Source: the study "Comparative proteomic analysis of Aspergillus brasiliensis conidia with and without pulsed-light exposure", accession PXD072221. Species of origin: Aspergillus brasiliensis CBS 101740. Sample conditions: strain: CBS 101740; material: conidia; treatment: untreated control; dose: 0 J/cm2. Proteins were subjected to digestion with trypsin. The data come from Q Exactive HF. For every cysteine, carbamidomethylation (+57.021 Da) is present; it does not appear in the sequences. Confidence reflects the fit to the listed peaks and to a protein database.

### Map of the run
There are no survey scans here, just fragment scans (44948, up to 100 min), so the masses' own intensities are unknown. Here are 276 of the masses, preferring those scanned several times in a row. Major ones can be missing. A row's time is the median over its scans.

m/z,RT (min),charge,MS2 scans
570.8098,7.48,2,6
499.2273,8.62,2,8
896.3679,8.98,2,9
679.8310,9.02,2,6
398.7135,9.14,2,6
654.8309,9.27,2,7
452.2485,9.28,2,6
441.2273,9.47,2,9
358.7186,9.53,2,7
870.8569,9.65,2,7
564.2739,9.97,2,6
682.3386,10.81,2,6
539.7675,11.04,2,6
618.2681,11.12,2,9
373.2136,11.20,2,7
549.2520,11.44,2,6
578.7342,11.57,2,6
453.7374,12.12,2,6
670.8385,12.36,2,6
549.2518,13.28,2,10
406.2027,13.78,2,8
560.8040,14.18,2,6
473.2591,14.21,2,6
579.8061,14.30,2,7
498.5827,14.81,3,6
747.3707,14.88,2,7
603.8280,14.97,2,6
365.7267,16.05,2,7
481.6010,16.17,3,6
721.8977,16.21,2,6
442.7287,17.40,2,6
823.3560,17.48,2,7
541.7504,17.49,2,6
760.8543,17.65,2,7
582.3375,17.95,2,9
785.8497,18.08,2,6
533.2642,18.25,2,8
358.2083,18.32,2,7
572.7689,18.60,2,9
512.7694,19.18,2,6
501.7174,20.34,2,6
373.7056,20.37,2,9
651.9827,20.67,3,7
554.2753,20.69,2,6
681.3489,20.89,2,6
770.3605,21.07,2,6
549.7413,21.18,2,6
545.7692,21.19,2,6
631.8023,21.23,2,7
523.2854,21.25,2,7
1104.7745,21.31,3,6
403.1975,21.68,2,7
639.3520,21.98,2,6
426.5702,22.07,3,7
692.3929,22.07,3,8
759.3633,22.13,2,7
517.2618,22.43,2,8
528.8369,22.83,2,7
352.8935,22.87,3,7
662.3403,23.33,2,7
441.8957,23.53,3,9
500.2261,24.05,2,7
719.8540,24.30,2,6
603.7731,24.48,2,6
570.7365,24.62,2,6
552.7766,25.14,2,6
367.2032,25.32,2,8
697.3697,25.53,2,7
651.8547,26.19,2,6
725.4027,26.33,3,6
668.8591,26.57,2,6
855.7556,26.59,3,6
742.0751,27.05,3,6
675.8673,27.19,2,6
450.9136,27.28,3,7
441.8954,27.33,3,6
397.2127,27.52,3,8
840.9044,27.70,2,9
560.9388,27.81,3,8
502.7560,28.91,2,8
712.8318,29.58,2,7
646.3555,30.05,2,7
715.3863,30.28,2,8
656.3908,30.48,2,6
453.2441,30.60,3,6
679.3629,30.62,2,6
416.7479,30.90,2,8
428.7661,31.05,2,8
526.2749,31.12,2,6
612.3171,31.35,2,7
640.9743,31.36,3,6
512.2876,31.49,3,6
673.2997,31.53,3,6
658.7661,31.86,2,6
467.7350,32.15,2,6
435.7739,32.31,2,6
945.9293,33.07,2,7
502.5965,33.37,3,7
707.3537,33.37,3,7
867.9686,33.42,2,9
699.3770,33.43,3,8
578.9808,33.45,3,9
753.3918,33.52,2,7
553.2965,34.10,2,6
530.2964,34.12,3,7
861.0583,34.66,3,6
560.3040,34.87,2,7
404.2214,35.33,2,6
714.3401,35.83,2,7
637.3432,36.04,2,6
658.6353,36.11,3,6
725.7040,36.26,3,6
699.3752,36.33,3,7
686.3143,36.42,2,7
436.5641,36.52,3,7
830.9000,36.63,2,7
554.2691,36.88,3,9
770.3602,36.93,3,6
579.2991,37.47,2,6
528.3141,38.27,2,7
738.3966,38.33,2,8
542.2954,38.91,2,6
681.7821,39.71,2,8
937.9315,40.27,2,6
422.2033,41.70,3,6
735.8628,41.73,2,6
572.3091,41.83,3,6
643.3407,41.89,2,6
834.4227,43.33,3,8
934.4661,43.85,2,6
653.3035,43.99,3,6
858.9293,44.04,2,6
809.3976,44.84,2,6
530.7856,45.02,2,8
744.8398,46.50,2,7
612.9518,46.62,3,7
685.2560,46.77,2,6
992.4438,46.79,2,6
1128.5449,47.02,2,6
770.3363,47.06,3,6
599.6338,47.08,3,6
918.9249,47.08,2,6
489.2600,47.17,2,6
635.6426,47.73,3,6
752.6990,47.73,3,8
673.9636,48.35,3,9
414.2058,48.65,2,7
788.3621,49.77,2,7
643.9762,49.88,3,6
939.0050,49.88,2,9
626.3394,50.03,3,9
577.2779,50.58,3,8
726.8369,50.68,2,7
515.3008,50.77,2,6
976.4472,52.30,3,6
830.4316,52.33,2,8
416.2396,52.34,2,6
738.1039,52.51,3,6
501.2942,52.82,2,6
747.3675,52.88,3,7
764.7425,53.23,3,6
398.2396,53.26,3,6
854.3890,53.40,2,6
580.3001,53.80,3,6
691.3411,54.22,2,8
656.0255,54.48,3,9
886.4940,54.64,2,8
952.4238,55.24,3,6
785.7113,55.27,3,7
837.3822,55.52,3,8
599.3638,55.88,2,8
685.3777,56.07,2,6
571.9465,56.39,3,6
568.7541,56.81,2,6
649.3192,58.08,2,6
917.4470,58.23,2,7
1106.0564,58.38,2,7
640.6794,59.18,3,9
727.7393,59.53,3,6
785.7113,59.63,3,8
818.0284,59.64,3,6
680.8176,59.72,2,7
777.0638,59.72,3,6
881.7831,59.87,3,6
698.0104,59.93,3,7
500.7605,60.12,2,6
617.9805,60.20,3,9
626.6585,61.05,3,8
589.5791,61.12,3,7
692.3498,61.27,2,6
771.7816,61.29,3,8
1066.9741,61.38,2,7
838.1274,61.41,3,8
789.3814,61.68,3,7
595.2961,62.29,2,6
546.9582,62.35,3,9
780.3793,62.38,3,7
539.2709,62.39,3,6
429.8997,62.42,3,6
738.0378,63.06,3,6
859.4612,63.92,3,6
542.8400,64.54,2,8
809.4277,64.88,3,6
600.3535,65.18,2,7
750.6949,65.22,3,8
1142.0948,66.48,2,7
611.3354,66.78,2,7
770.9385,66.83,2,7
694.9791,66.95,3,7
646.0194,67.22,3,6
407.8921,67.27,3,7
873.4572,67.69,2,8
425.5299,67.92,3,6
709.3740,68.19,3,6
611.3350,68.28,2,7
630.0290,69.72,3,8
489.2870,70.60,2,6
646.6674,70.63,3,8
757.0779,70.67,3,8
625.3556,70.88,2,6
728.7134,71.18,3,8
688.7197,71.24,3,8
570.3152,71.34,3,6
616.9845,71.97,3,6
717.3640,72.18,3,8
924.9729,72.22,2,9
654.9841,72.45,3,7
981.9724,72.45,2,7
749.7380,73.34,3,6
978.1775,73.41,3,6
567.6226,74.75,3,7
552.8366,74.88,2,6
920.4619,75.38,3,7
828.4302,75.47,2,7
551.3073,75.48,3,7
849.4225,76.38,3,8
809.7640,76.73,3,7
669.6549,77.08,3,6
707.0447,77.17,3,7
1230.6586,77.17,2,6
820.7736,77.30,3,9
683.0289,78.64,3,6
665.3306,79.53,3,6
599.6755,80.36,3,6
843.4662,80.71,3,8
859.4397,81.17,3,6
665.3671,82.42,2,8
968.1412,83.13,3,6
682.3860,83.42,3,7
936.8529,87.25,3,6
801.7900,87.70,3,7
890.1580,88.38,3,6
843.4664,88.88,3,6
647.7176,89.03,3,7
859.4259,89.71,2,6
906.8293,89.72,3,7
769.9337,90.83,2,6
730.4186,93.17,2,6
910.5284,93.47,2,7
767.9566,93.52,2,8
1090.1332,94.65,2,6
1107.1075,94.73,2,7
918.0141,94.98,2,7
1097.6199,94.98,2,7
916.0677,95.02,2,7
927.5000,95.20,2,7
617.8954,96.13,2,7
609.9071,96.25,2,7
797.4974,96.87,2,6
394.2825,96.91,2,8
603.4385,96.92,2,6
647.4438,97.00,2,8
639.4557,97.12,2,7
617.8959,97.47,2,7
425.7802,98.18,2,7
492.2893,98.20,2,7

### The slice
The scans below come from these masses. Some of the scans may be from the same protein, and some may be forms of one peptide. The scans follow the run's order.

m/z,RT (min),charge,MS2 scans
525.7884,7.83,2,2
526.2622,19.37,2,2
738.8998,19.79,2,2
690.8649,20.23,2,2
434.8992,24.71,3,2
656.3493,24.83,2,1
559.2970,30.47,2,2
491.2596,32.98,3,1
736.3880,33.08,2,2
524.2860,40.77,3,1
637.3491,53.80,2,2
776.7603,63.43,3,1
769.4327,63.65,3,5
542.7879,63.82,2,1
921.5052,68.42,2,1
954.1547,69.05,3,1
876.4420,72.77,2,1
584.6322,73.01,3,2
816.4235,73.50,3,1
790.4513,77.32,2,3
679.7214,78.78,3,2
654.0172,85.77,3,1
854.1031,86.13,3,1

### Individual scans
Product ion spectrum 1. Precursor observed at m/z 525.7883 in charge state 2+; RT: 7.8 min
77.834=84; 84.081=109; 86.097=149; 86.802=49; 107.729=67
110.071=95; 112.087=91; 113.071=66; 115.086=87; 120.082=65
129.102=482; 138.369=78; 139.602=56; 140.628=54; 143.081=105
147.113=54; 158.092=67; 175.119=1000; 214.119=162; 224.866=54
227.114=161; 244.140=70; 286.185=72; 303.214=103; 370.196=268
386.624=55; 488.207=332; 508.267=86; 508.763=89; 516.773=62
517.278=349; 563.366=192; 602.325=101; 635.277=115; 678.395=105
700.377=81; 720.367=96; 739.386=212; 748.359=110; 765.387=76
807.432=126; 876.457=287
Top hit: SREDFIKR, very strong, 99%
Source protein: 60S ribosomal protein L21 (ASPBRDRAFT_37781, A0A1L9UUU2)
What each peak is: [(175.119, "y1"), (303.214, "y2"), (563.366, "y4"), (678.395, "y5"), (807.432, "y6"), (244.140, "b2"), (488.207, "b4"), (635.277, "b5"), (748.359, "b6"), (876.457, "b7"), (158.092, "y1-17"), (286.185, "y2-17"), (227.114, "b2-17"), (720.367, "a6"), (517.278, "precursor-17^2+"), (84.081, "immonium K-17"), (86.097, "immonium L/I"), (112.087, "immonium R-17"), (120.082, "immonium F")]

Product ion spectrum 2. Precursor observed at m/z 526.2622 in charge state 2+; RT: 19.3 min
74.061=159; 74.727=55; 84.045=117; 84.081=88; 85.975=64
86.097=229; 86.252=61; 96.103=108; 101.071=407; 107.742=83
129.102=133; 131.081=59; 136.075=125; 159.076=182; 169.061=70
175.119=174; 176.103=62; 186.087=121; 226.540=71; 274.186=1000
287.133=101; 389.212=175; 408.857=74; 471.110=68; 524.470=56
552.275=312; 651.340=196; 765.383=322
Top hit: TGQNVYDVR, very strong, 99%
Source protein: Carboxypeptidase (ASPBRDRAFT_148929, A0A1L9UNY5)
What each peak is: [(175.119, "y1"), (274.186, "y2"), (389.212, "y3"), (552.275, "y4"), (651.340, "y5"), (765.383, "y6"), (159.076, "b2"), (287.133, "b3"), (74.061, "a1"), (131.081, "a2"), (186.087, "internal GQ"), (84.045, "immonium Q-17"), (101.071, "immonium Q"), (136.075, "immonium Y")]

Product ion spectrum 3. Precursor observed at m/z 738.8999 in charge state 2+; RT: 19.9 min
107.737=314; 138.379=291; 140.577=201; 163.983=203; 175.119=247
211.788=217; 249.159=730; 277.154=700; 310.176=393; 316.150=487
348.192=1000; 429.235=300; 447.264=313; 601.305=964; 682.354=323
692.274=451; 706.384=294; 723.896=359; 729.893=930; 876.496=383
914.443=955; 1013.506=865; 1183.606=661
Top hit: LYAVVSSRPGQSGR, strong, 90%
Source protein: 40S ribosomal protein S8 (ASPBRDRAFT_193785, A0A1L9UTP4)
What each peak is: [(175.119, "y1"), (601.305, "y6"), (682.354, "y13^2+"), (277.154, "b2"), (348.192, "b3"), (447.264, "b4"), (876.496, "b8"), (914.443, "y9-17"), (1013.506, "y10-17"), (249.159, "a2"), (729.893, "precursor-18^2+")]

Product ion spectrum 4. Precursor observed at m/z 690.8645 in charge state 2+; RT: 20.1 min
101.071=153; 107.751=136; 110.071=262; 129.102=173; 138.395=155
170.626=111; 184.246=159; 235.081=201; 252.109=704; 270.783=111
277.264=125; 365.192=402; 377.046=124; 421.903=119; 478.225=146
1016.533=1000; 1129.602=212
Top hit: NHLPSTTSTPGLR, weak, 60%
Source protein: Glycylpeptide N-tetradecanoyltransferase (ASPBRDRAFT_127712, A0A1L9UHW5), if the peptide is right
What each peak is: [(1016.533, "y10"), (1129.602, "y11"), (252.109, "b2"), (365.192, "b3"), (235.081, "b2-17"), (110.071, "immonium H")]

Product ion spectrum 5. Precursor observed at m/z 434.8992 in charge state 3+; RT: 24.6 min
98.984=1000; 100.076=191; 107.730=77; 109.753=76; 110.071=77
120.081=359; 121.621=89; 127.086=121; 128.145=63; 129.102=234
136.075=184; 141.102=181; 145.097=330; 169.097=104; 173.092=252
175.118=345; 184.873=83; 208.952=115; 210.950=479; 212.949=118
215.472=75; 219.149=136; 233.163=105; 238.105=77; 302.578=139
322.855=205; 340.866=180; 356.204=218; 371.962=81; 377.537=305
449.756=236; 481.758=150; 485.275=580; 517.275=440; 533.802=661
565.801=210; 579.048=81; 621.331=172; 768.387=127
Top hit: ATPAELEM(ox)IRR, strong, 90%
Source protein: Phosphotransferase (ASPBRDRAFT_37727, A0A1L9UUM8)
What each peak is: [(175.118, "y1"), (481.758, "y7^2+"), (517.275, "y8^2+"), (565.801, "y9^2+"), (377.537, "y9^3+"), (173.092, "b2"), (449.756, "y7-64^2+"), (485.275, "y8-64^2+"), (533.802, "y9-64^2+"), (145.097, "a2")]

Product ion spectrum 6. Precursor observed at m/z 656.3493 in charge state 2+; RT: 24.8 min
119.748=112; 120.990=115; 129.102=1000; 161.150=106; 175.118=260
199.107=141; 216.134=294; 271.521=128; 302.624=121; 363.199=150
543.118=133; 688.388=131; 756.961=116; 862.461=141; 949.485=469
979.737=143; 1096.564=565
Top hit: SKFSSSEVTALR, strong, 90%
Source protein: Uncharacterized protein (ASPBRDRAFT_180929, A0A1L9UGB3)
What each peak is: [(175.118, "y1"), (688.388, "y6"), (862.461, "y8"), (949.485, "y9"), (1096.564, "y10"), (216.134, "b2"), (363.199, "b3"), (199.107, "b2-17")]

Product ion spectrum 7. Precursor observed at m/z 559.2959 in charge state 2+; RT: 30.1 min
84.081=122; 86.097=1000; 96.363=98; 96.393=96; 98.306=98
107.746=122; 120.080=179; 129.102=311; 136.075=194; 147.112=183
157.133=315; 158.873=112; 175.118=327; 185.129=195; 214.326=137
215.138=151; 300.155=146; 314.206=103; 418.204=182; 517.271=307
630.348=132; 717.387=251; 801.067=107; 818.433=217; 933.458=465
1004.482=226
Top hit: LADTSLVGGER, very strong, 99%
Source protein: C-CAP/cofactor C-like domain-containing protein (ASPBRDRAFT_55307, A0A1L9UKA2)
What each peak is: [(175.118, "y1"), (418.204, "y4"), (517.271, "y5"), (630.348, "y6"), (717.387, "y7"), (818.433, "y8"), (933.458, "y9"), (185.129, "b2"), (300.155, "b3"), (157.133, "a2"), (86.097, "immonium L/I")]

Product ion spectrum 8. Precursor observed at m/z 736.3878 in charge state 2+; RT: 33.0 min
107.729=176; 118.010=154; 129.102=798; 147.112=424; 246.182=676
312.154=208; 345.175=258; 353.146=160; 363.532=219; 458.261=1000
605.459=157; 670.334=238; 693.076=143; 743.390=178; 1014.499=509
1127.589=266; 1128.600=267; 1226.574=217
Top hit: KTDPSSLGIDPDVK, strong, 90%
Source protein: Carboxypeptidase (ASPBRDRAFT_148929, A0A1L9UNY5)
What each peak is: [(147.112, "y1"), (246.182, "y2"), (458.261, "y4"), (743.390, "y7"), (1127.589, "y11"), (345.175, "b3"), (1014.499, "b10"), (1226.574, "b12"), (129.102, "y1-18"), (312.154, "internal PDV"), (1128.600, "y11 M+1")]

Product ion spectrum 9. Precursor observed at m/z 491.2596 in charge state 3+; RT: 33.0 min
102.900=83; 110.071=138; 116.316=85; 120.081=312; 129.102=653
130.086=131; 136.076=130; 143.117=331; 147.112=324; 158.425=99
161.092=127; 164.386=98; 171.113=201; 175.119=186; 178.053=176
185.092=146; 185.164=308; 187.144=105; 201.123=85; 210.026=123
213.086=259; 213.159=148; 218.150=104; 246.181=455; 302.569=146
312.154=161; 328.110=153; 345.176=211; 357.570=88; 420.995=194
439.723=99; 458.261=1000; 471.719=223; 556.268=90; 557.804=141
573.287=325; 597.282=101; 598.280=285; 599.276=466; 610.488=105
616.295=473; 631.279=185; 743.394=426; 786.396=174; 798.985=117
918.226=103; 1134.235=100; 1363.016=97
Same neutral mass as scan 8, at another charge and at about the same time. Shared peaks include that scan's b3, y1, y2, y4 and y7.
Top hit: KTDPSSLGIDPDVK, very strong, 99%
Source protein: Carboxypeptidase (ASPBRDRAFT_148929, A0A1L9UNY5)
What each peak is: [(147.112, "y1"), (246.181, "y2"), (458.261, "y4"), (573.287, "y5"), (743.394, "y7"), (345.176, "b3"), (616.295, "b6"), (786.396, "b8"), (129.102, "y1-18"), (130.086, "y1-17"), (598.280, "b6-18"), (143.117, "internal LG-28"), (171.113, "internal LG"), (185.092, "internal PS"), (201.123, "internal SL"), (213.086, "internal DP"), (312.154, "internal PDV"), (328.110, "internal DPD")]

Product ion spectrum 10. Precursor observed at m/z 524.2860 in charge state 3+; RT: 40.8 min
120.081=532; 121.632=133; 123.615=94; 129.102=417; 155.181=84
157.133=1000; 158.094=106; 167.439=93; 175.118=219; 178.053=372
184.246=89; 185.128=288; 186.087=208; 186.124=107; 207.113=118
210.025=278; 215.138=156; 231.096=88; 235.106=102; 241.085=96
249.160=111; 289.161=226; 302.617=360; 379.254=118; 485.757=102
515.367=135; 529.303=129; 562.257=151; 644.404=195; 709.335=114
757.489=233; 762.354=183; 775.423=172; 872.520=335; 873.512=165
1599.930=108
Top hit: ALEEANADLEVKIR, very strong, 99%
Source protein: Keratin, type I cytoskeletal 16 (KRT16, P08779, Homo sapiens) (or a close relative), a common contaminant
What each peak is: [(175.118, "y1"), (515.367, "y4"), (644.404, "y5"), (757.489, "y6"), (379.254, "y6^2+"), (872.520, "y7"), (529.303, "y9^2+"), (185.128, "b2"), (158.094, "y1-17"), (157.133, "a2")]

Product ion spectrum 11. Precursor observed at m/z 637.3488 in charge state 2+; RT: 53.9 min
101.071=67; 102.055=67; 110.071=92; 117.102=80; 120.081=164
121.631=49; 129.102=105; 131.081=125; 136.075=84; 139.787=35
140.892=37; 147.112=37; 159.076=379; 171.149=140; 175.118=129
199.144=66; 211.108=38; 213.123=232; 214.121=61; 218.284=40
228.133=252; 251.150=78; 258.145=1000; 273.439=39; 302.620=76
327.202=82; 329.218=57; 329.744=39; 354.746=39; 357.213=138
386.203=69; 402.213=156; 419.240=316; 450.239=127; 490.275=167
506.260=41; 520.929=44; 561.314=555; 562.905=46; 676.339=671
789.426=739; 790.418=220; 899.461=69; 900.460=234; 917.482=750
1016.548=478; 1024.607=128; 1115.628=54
Top hit: SAVVQIDAAPFR, very strong, 99%
Source protein: 40S ribosomal protein S8 (ASPBRDRAFT_193785, A0A1L9UTP4)
What each peak is: [(175.118, "y1"), (419.240, "y3"), (490.275, "y4"), (561.314, "y5"), (676.339, "y6"), (789.426, "y7"), (917.482, "y8"), (1016.548, "y9"), (1115.628, "y10"), (159.076, "b2"), (258.145, "b3"), (357.213, "b4"), (402.213, "y3-17"), (900.460, "y8-17"), (450.239, "y8-18^2+"), (131.081, "a2"), (329.218, "a4"), (171.149, "internal VV-28"), (199.144, "internal VV"), (228.133, "internal VQ"), (327.202, "internal VVQ"), (101.071, "immonium Q"), (120.081, "immonium F")]

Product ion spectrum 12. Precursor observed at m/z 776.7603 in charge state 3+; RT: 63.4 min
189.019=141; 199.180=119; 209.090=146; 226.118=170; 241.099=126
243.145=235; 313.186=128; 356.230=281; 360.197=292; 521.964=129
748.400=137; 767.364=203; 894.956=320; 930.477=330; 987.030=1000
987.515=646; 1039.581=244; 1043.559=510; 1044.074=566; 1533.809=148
Top hit: NKIIAATIENAQPILQIDNAR, carrying a sodium ion in place of a proton (+21.982 Da) at an undetermined site, weak, 40%
Source protein: Keratin, type I cytoskeletal 16 (KRT16, P08779, Homo sapiens) (or a close relative), a common contaminant, if the peptide is right
What each peak is: [(360.197, "y3"), (1039.581, "y9"), (894.956, "y16^2+"), (930.477, "y17^2+"), (987.030, "y18^2+"), (1043.559, "y19^2+"), (243.145, "b2"), (356.230, "b3"), (226.118, "b2-17")]

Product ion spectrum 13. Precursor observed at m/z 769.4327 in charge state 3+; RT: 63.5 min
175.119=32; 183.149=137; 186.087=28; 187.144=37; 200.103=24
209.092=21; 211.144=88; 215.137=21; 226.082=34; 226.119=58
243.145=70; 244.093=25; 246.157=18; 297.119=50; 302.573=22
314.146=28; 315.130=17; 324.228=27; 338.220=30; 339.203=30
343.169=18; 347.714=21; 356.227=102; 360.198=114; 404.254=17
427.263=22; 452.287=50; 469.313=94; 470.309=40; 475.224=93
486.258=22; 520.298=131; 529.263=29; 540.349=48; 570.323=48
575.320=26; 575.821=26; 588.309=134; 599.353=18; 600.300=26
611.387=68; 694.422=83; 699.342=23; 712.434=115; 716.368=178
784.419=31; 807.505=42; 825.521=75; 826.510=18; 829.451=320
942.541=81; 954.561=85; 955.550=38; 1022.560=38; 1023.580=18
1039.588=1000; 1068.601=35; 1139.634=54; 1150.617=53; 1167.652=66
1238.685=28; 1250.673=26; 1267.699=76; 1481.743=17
Top hit: NKIIAATIENAQPILQIDNAR, very strong, 99%
Source protein: Keratin, type I cytoskeletal 16 (KRT16, P08779, Homo sapiens) (or a close relative), a common contaminant
What each peak is: [(175.119, "y1"), (246.157, "y2"), (360.198, "y3"), (475.224, "y4"), (588.309, "y5"), (716.368, "y6"), (829.451, "y7"), (942.541, "y8"), (1039.588, "y9"), (520.298, "y9^2+"), (1167.652, "y10"), (1238.685, "y11"), (243.145, "b2"), (356.227, "b3"), (469.313, "b4"), (540.349, "b5"), (611.387, "b6"), (712.434, "b7"), (825.521, "b8"), (954.561, "b9"), (1068.601, "b10"), (1139.634, "b11"), (570.323, "b11^2+"), (1267.699, "b12"), (343.169, "y3-17"), (699.342, "y6-17"), (1022.560, "y9-17"), (1150.617, "y10-17"), (575.320, "y10-18^2+"), (226.119, "b2-17"), (338.220, "b3-18"), (339.203, "b3-17"), (452.287, "b4-17"), (694.422, "b7-18"), (347.714, "b7-18^2+"), (807.505, "b8-18"), (404.254, "b8-18^2+"), (1250.673, "b12-17"), (183.149, "internal PI-28"), (186.087, "internal NA"), (187.144, "internal TI-28"), (200.103, "internal AQ"), (211.144, "internal PI"), (215.137, "internal TI"), (226.082, "internal EN-18"), (244.093, "internal EN"), (297.119, "internal ENA-18"), (314.146, "internal NAQ"), (315.130, "internal ENA"), (324.228, "internal PIL"), (575.821, "y10-18^2+ M+1")]

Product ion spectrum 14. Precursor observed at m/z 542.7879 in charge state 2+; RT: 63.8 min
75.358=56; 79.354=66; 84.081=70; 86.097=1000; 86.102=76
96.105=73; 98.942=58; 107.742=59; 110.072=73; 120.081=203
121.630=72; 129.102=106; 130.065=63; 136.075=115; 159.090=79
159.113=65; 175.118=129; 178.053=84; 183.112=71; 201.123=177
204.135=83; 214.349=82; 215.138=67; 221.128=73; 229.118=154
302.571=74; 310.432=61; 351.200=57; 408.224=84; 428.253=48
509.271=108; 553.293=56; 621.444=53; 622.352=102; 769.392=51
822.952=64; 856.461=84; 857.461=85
Top hit: IDSFLTGFGK, very strong, 99%
Source protein: A-pheromone processing metallopeptidase Ste23 (ASPBRDRAFT_30457, A0A1L9UK88)
What each peak is: [(204.135, "y2"), (351.200, "y3"), (408.224, "y4"), (509.271, "y5"), (622.352, "y6"), (856.461, "y8"), (229.118, "b2"), (129.102, "y1-18"), (201.123, "a2"), (215.138, "internal LT"), (84.081, "immonium K-17"), (86.097, "immonium L/I"), (120.081, "immonium F"), (857.461, "y8 M+1")]

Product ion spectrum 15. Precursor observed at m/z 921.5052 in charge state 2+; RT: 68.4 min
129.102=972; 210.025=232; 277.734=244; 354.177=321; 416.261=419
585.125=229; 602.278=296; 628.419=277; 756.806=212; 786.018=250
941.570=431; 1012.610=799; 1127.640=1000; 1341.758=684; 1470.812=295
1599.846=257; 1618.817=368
Top hit: GGKEETLDADVVLVAIGR, very strong, 99%
Source protein: Dihydrolipoyl dehydrogenase (ASPBRDRAFT_195411, A0A1L9UMB4)
What each peak is: [(416.261, "y4"), (628.419, "y6"), (941.570, "y9"), (1012.610, "y10"), (1127.640, "y11"), (1341.758, "y13"), (1470.812, "y14"), (1599.846, "y15"), (602.278, "b6"), (354.177, "b4-18")]

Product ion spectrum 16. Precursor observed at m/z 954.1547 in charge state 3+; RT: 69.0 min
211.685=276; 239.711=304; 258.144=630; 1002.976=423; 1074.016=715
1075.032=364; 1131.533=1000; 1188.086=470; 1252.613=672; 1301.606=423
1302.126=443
Top hit: SAVVQ(deam)IDAAPFRQWYEAHYGQPIGR, weak, 50%; alternatively SAVVQIDAAPFRQWYEAHYGQPIGR as its M+1 isotope, weak, 40%
Either deamidation, or the instrument picked a heavier isotope.
Source protein: 40S ribosomal protein S8 (ASPBRDRAFT_193785, A0A1L9UTP4)
What each peak is for the leading candidate: [(1002.976, "y16^2+"), (1074.016, "y18^2+"), (1131.533, "y19^2+"), (1188.086, "y20^2+"), (1252.613, "y21^2+"), (1302.126, "y22^2+"), (258.144, "b3")]

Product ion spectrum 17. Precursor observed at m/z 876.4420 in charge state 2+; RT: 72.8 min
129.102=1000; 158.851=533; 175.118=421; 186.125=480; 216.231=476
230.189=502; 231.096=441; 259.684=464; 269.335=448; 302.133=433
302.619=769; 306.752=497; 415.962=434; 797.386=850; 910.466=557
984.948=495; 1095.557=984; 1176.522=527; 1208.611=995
Top hit: TEAEIINAISYAEATR, strong, 90%
Source protein: Uncharacterized protein (ASPBRDRAFT_134507, A0A1L9U8C5)
What each peak is: [(175.118, "y1"), (797.386, "y7"), (910.466, "y8"), (1095.557, "y10"), (1208.611, "y11"), (231.096, "b2"), (302.133, "b3")]

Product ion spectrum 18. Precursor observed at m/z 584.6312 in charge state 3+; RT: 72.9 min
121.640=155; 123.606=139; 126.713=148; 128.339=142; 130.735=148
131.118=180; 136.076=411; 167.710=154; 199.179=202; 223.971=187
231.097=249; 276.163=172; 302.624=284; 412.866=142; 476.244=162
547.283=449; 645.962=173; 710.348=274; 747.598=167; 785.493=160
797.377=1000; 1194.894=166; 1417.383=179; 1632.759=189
Top hit: TEAEIINAISYAEATR, strong, 90%
Source protein: Uncharacterized protein (ASPBRDRAFT_134507, A0A1L9U8C5)
What each peak is: [(276.163, "y2"), (476.244, "y4"), (547.283, "y5"), (710.348, "y6"), (797.377, "y7"), (231.097, "b2"), (136.076, "immonium Y")]

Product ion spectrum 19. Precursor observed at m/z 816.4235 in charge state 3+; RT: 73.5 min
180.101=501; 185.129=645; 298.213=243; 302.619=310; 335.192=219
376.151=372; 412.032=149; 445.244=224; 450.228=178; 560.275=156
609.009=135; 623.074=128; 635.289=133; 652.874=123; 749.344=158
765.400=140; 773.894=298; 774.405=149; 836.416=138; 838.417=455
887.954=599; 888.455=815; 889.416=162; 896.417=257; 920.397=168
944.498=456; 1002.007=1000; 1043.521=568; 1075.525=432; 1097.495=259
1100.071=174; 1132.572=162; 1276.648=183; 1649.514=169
Top hit: LALM(ox)DLVENRPGLIFNGQDTSK, very strong, 99%
Source protein: Phosphotransferase (ASPBRDRAFT_37727, A0A1L9UUM8)
What each peak is: [(335.192, "y3"), (450.228, "y4"), (635.289, "y6"), (749.344, "y7"), (896.417, "y8"), (1276.648, "y12"), (773.894, "y14^2+"), (838.417, "y15^2+"), (887.954, "y16^2+"), (944.498, "y17^2+"), (1002.007, "y18^2+"), (1075.525, "y19^2+"), (185.129, "b2"), (298.213, "b3"), (445.244, "b4"), (560.275, "b5"), (765.400, "y14-17^2+"), (376.151, "internal LM(ox)D"), (888.455, "y16^2+ M+1")]

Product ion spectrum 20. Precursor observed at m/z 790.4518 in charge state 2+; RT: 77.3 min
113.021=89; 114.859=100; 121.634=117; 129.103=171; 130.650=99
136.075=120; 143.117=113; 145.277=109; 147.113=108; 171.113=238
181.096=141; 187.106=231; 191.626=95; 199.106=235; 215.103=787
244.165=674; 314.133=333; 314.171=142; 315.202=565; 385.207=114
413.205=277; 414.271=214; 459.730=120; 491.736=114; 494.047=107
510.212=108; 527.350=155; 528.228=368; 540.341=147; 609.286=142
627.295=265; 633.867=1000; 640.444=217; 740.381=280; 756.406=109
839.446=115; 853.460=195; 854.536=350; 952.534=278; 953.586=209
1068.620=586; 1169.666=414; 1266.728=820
Top hit: VDVPTDVDVILVAPK, very strong, 99%
Source protein: Ketol-acid reductoisomerase, mitochondrial (ASPBRDRAFT_45871, A0A1L9UCW8)
What each peak is: [(147.113, "y1"), (244.165, "y2"), (315.202, "y3"), (414.271, "y4"), (527.350, "y5"), (640.444, "y6"), (854.536, "y8"), (953.586, "y9"), (1068.620, "y10"), (1169.666, "y11"), (1266.728, "y12"), (633.867, "y12^2+"), (215.103, "b2"), (314.171, "b3"), (627.295, "b6"), (129.103, "y1-18"), (609.286, "b6-18"), (187.106, "a2"), (143.117, "internal VA-28"), (171.113, "internal VA"), (181.096, "internal PT-18"), (199.106, "internal PT"), (314.133, "internal PTD"), (413.205, "internal DVPT"), (528.228, "internal PTDVD")]

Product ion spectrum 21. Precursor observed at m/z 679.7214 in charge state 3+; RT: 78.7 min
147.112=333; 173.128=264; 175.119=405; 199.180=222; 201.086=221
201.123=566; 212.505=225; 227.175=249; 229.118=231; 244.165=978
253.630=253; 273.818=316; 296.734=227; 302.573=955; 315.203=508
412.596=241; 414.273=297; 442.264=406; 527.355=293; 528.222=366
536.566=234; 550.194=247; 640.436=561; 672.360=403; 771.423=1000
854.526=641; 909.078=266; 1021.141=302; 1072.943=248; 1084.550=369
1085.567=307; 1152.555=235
Compared with scan 20, this peptide measures about 457.25 Da heavier. Shared peaks include scan 20's y1, y2, y3, y4, y5, y6 and y8. Shifted by that mass: scan 20's b2 to 672.360 (b6 here), b3 to 771.423 (b7 here), b6 to 1084.550 (b10 here).
Top hit: DLTKVDVPTDVDVILVAPK, very strong, 99%
Source protein: Ketol-acid reductoisomerase, mitochondrial (ASPBRDRAFT_45871, A0A1L9UCW8)
What each peak is: [(147.112, "y1"), (244.165, "y2"), (315.203, "y3"), (414.273, "y4"), (527.355, "y5"), (640.436, "y6"), (854.526, "y8"), (229.118, "b2"), (672.360, "b6"), (771.423, "b7"), (1084.550, "b10"), (201.123, "a2"), (199.180, "internal IL-28"), (227.175, "internal IL"), (442.264, "internal KVDV")]

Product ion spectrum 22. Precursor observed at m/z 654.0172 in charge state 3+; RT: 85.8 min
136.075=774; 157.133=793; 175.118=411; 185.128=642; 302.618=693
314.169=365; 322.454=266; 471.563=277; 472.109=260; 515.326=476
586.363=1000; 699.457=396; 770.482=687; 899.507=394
Top hit: ALELGDLGEYEALALNLR, strong, 90%
Source protein: Uncharacterized protein (ASPBRDRAFT_134507, A0A1L9U8C5)
What each peak is: [(175.118, "y1"), (515.326, "y4"), (586.363, "y5"), (770.482, "y7"), (185.128, "b2"), (314.169, "b3"), (157.133, "a2"), (136.075, "immonium Y")]

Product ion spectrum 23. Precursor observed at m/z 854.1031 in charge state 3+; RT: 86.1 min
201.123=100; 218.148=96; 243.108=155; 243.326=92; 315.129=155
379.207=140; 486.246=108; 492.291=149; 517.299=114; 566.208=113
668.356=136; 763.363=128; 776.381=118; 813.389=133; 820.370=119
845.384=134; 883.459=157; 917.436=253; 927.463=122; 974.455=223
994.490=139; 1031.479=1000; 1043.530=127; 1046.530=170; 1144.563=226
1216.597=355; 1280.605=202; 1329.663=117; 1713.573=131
Top hit: LGSEVTVVEFLNQIGGPGMDADIAK, strong, 90%
Source protein: Dihydrolipoyl dehydrogenase (ASPBRDRAFT_195411, A0A1L9UMB4)
What each peak is: [(218.148, "y2"), (517.299, "y5"), (763.363, "y7"), (917.436, "y9"), (974.455, "y10"), (1031.479, "y11"), (1144.563, "y12"), (201.123, "y2-17"), (668.356, "b7-18"), (1043.530, "b10-18"), (243.108, "internal NQ")]
Probable co-eluting peptide: QDALSM(ox)YYDIIFGR (2+), giving b3 315.129, y3 379.207, y4 492.291, y7 883.459, y8 1046.530

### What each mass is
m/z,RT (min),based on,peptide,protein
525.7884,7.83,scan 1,SREDFIKR,60S ribosomal protein L21 (A0A1L9UUU2)
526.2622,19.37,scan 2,TGQNVYDVR,Carboxypeptidase (A0A1L9UNY5)
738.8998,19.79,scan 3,LYAVVSSRPGQSGR,40S ribosomal protein S8 (A0A1L9UTP4)
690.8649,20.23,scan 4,NHLPSTTSTPGLR (uncertain),"Glycylpeptide N-tetradecanoyltransferase (A0A1L9UHW5), if the peptide is right"
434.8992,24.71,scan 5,ATPAELEM(ox)IRR,Phosphotransferase (A0A1L9UUM8)
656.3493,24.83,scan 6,SKFSSSEVTALR,Uncharacterized protein (A0A1L9UGB3)
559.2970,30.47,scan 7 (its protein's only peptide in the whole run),LADTSLVGGER,C-CAP/cofactor C-like domain-containing protein (A0A1L9UKA2) (rests on one peptide)
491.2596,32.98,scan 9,KTDPSSLGIDPDVK,Carboxypeptidase (A0A1L9UNY5)
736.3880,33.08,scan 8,KTDPSSLGIDPDVK,Carboxypeptidase (A0A1L9UNY5)
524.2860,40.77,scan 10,ALEEANADLEVKIR,"KRT16 of Homo sapiens (or a close relative), a contaminant"
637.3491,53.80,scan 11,SAVVQIDAAPFR,40S ribosomal protein S8 (A0A1L9UTP4)
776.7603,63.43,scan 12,"NKIIAATIENAQPILQIDNAR plus a sodium ion in place of a proton (+21.982 Da), site not determined (only a guess)","KRT16 of Homo sapiens (or a close relative), a contaminant, if the peptide is right"
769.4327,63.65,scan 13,NKIIAATIENAQPILQIDNAR,"KRT16 of Homo sapiens (or a close relative), a contaminant"
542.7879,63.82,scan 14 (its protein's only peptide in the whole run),IDSFLTGFGK,A-pheromone processing metallopeptidase Ste23 (A0A1L9UK88) (rests on one peptide)
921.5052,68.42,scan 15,GGKEETLDADVVLVAIGR,Dihydrolipoyl dehydrogenase (A0A1L9UMB4)
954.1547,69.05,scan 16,SAVVQ(deam)IDAAPFRQWYEAHYGQPIGR (uncertain),40S ribosomal protein S8 (A0A1L9UTP4)
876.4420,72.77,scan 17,TEAEIINAISYAEATR,Uncharacterized protein (A0A1L9U8C5)
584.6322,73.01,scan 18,TEAEIINAISYAEATR,Uncharacterized protein (A0A1L9U8C5)
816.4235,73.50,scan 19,LALM(ox)DLVENRPGLIFNGQDTSK,Phosphotransferase (A0A1L9UUM8)
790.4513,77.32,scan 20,VDVPTDVDVILVAPK,"Ketol-acid reductoisomerase, mitochondrial (A0A1L9UCW8)"
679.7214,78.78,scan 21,DLTKVDVPTDVDVILVAPK,"Ketol-acid reductoisomerase, mitochondrial (A0A1L9UCW8)"
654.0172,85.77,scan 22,ALELGDLGEYEALALNLR,Uncharacterized protein (A0A1L9U8C5)
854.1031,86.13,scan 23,LGSEVTVVEFLNQIGGPGMDADIAK,Dihydrolipoyl dehydrogenase (A0A1L9UMB4)

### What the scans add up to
- Scans 2, 8 and 9: 2 peptides of Carboxypeptidase (ASPBRDRAFT_148929, A0A1L9UNY5). These scans cover residues 139-152 and 385-393 of its 557 residues.
- Scans 3, 11 and 16: 3 peptides of 40S ribosomal protein S8 (ASPBRDRAFT_193785, A0A1L9UTP4). These scans cover residues 99-123 and 167-180 of its 200 residues.
- Scans 5 and 19: 2 peptides of Phosphotransferase (ASPBRDRAFT_37727, A0A1L9UUM8). These scans cover residues 313-334 and 372-382 of its 490 residues.
- Scans 10 and 13: 2 peptides of Keratin, type I cytoskeletal 16 (KRT16, P08779, Homo sapiens), a common contaminant. These scans cover residues 137-150 and 176-196 of its 473 residues. Scan 12 may belong here too.
- Scans 15 and 23: 2 peptides of Dihydrolipoyl dehydrogenase (ASPBRDRAFT_195411, A0A1L9UMB4). These scans cover residues 242-266 and 304-321 of its 514 residues.
- Scans 17, 18 and 22: 2 peptides of Uncharacterized protein (ASPBRDRAFT_134507, A0A1L9U8C5). These scans cover residues 331-348 and 585-600 of its 629 residues.
- Scans 20 and 21: 2 peptides of Ketol-acid reductoisomerase, mitochondrial (ASPBRDRAFT_45871, A0A1L9UCW8). These scans cover residues 184-202 of its 401 residues.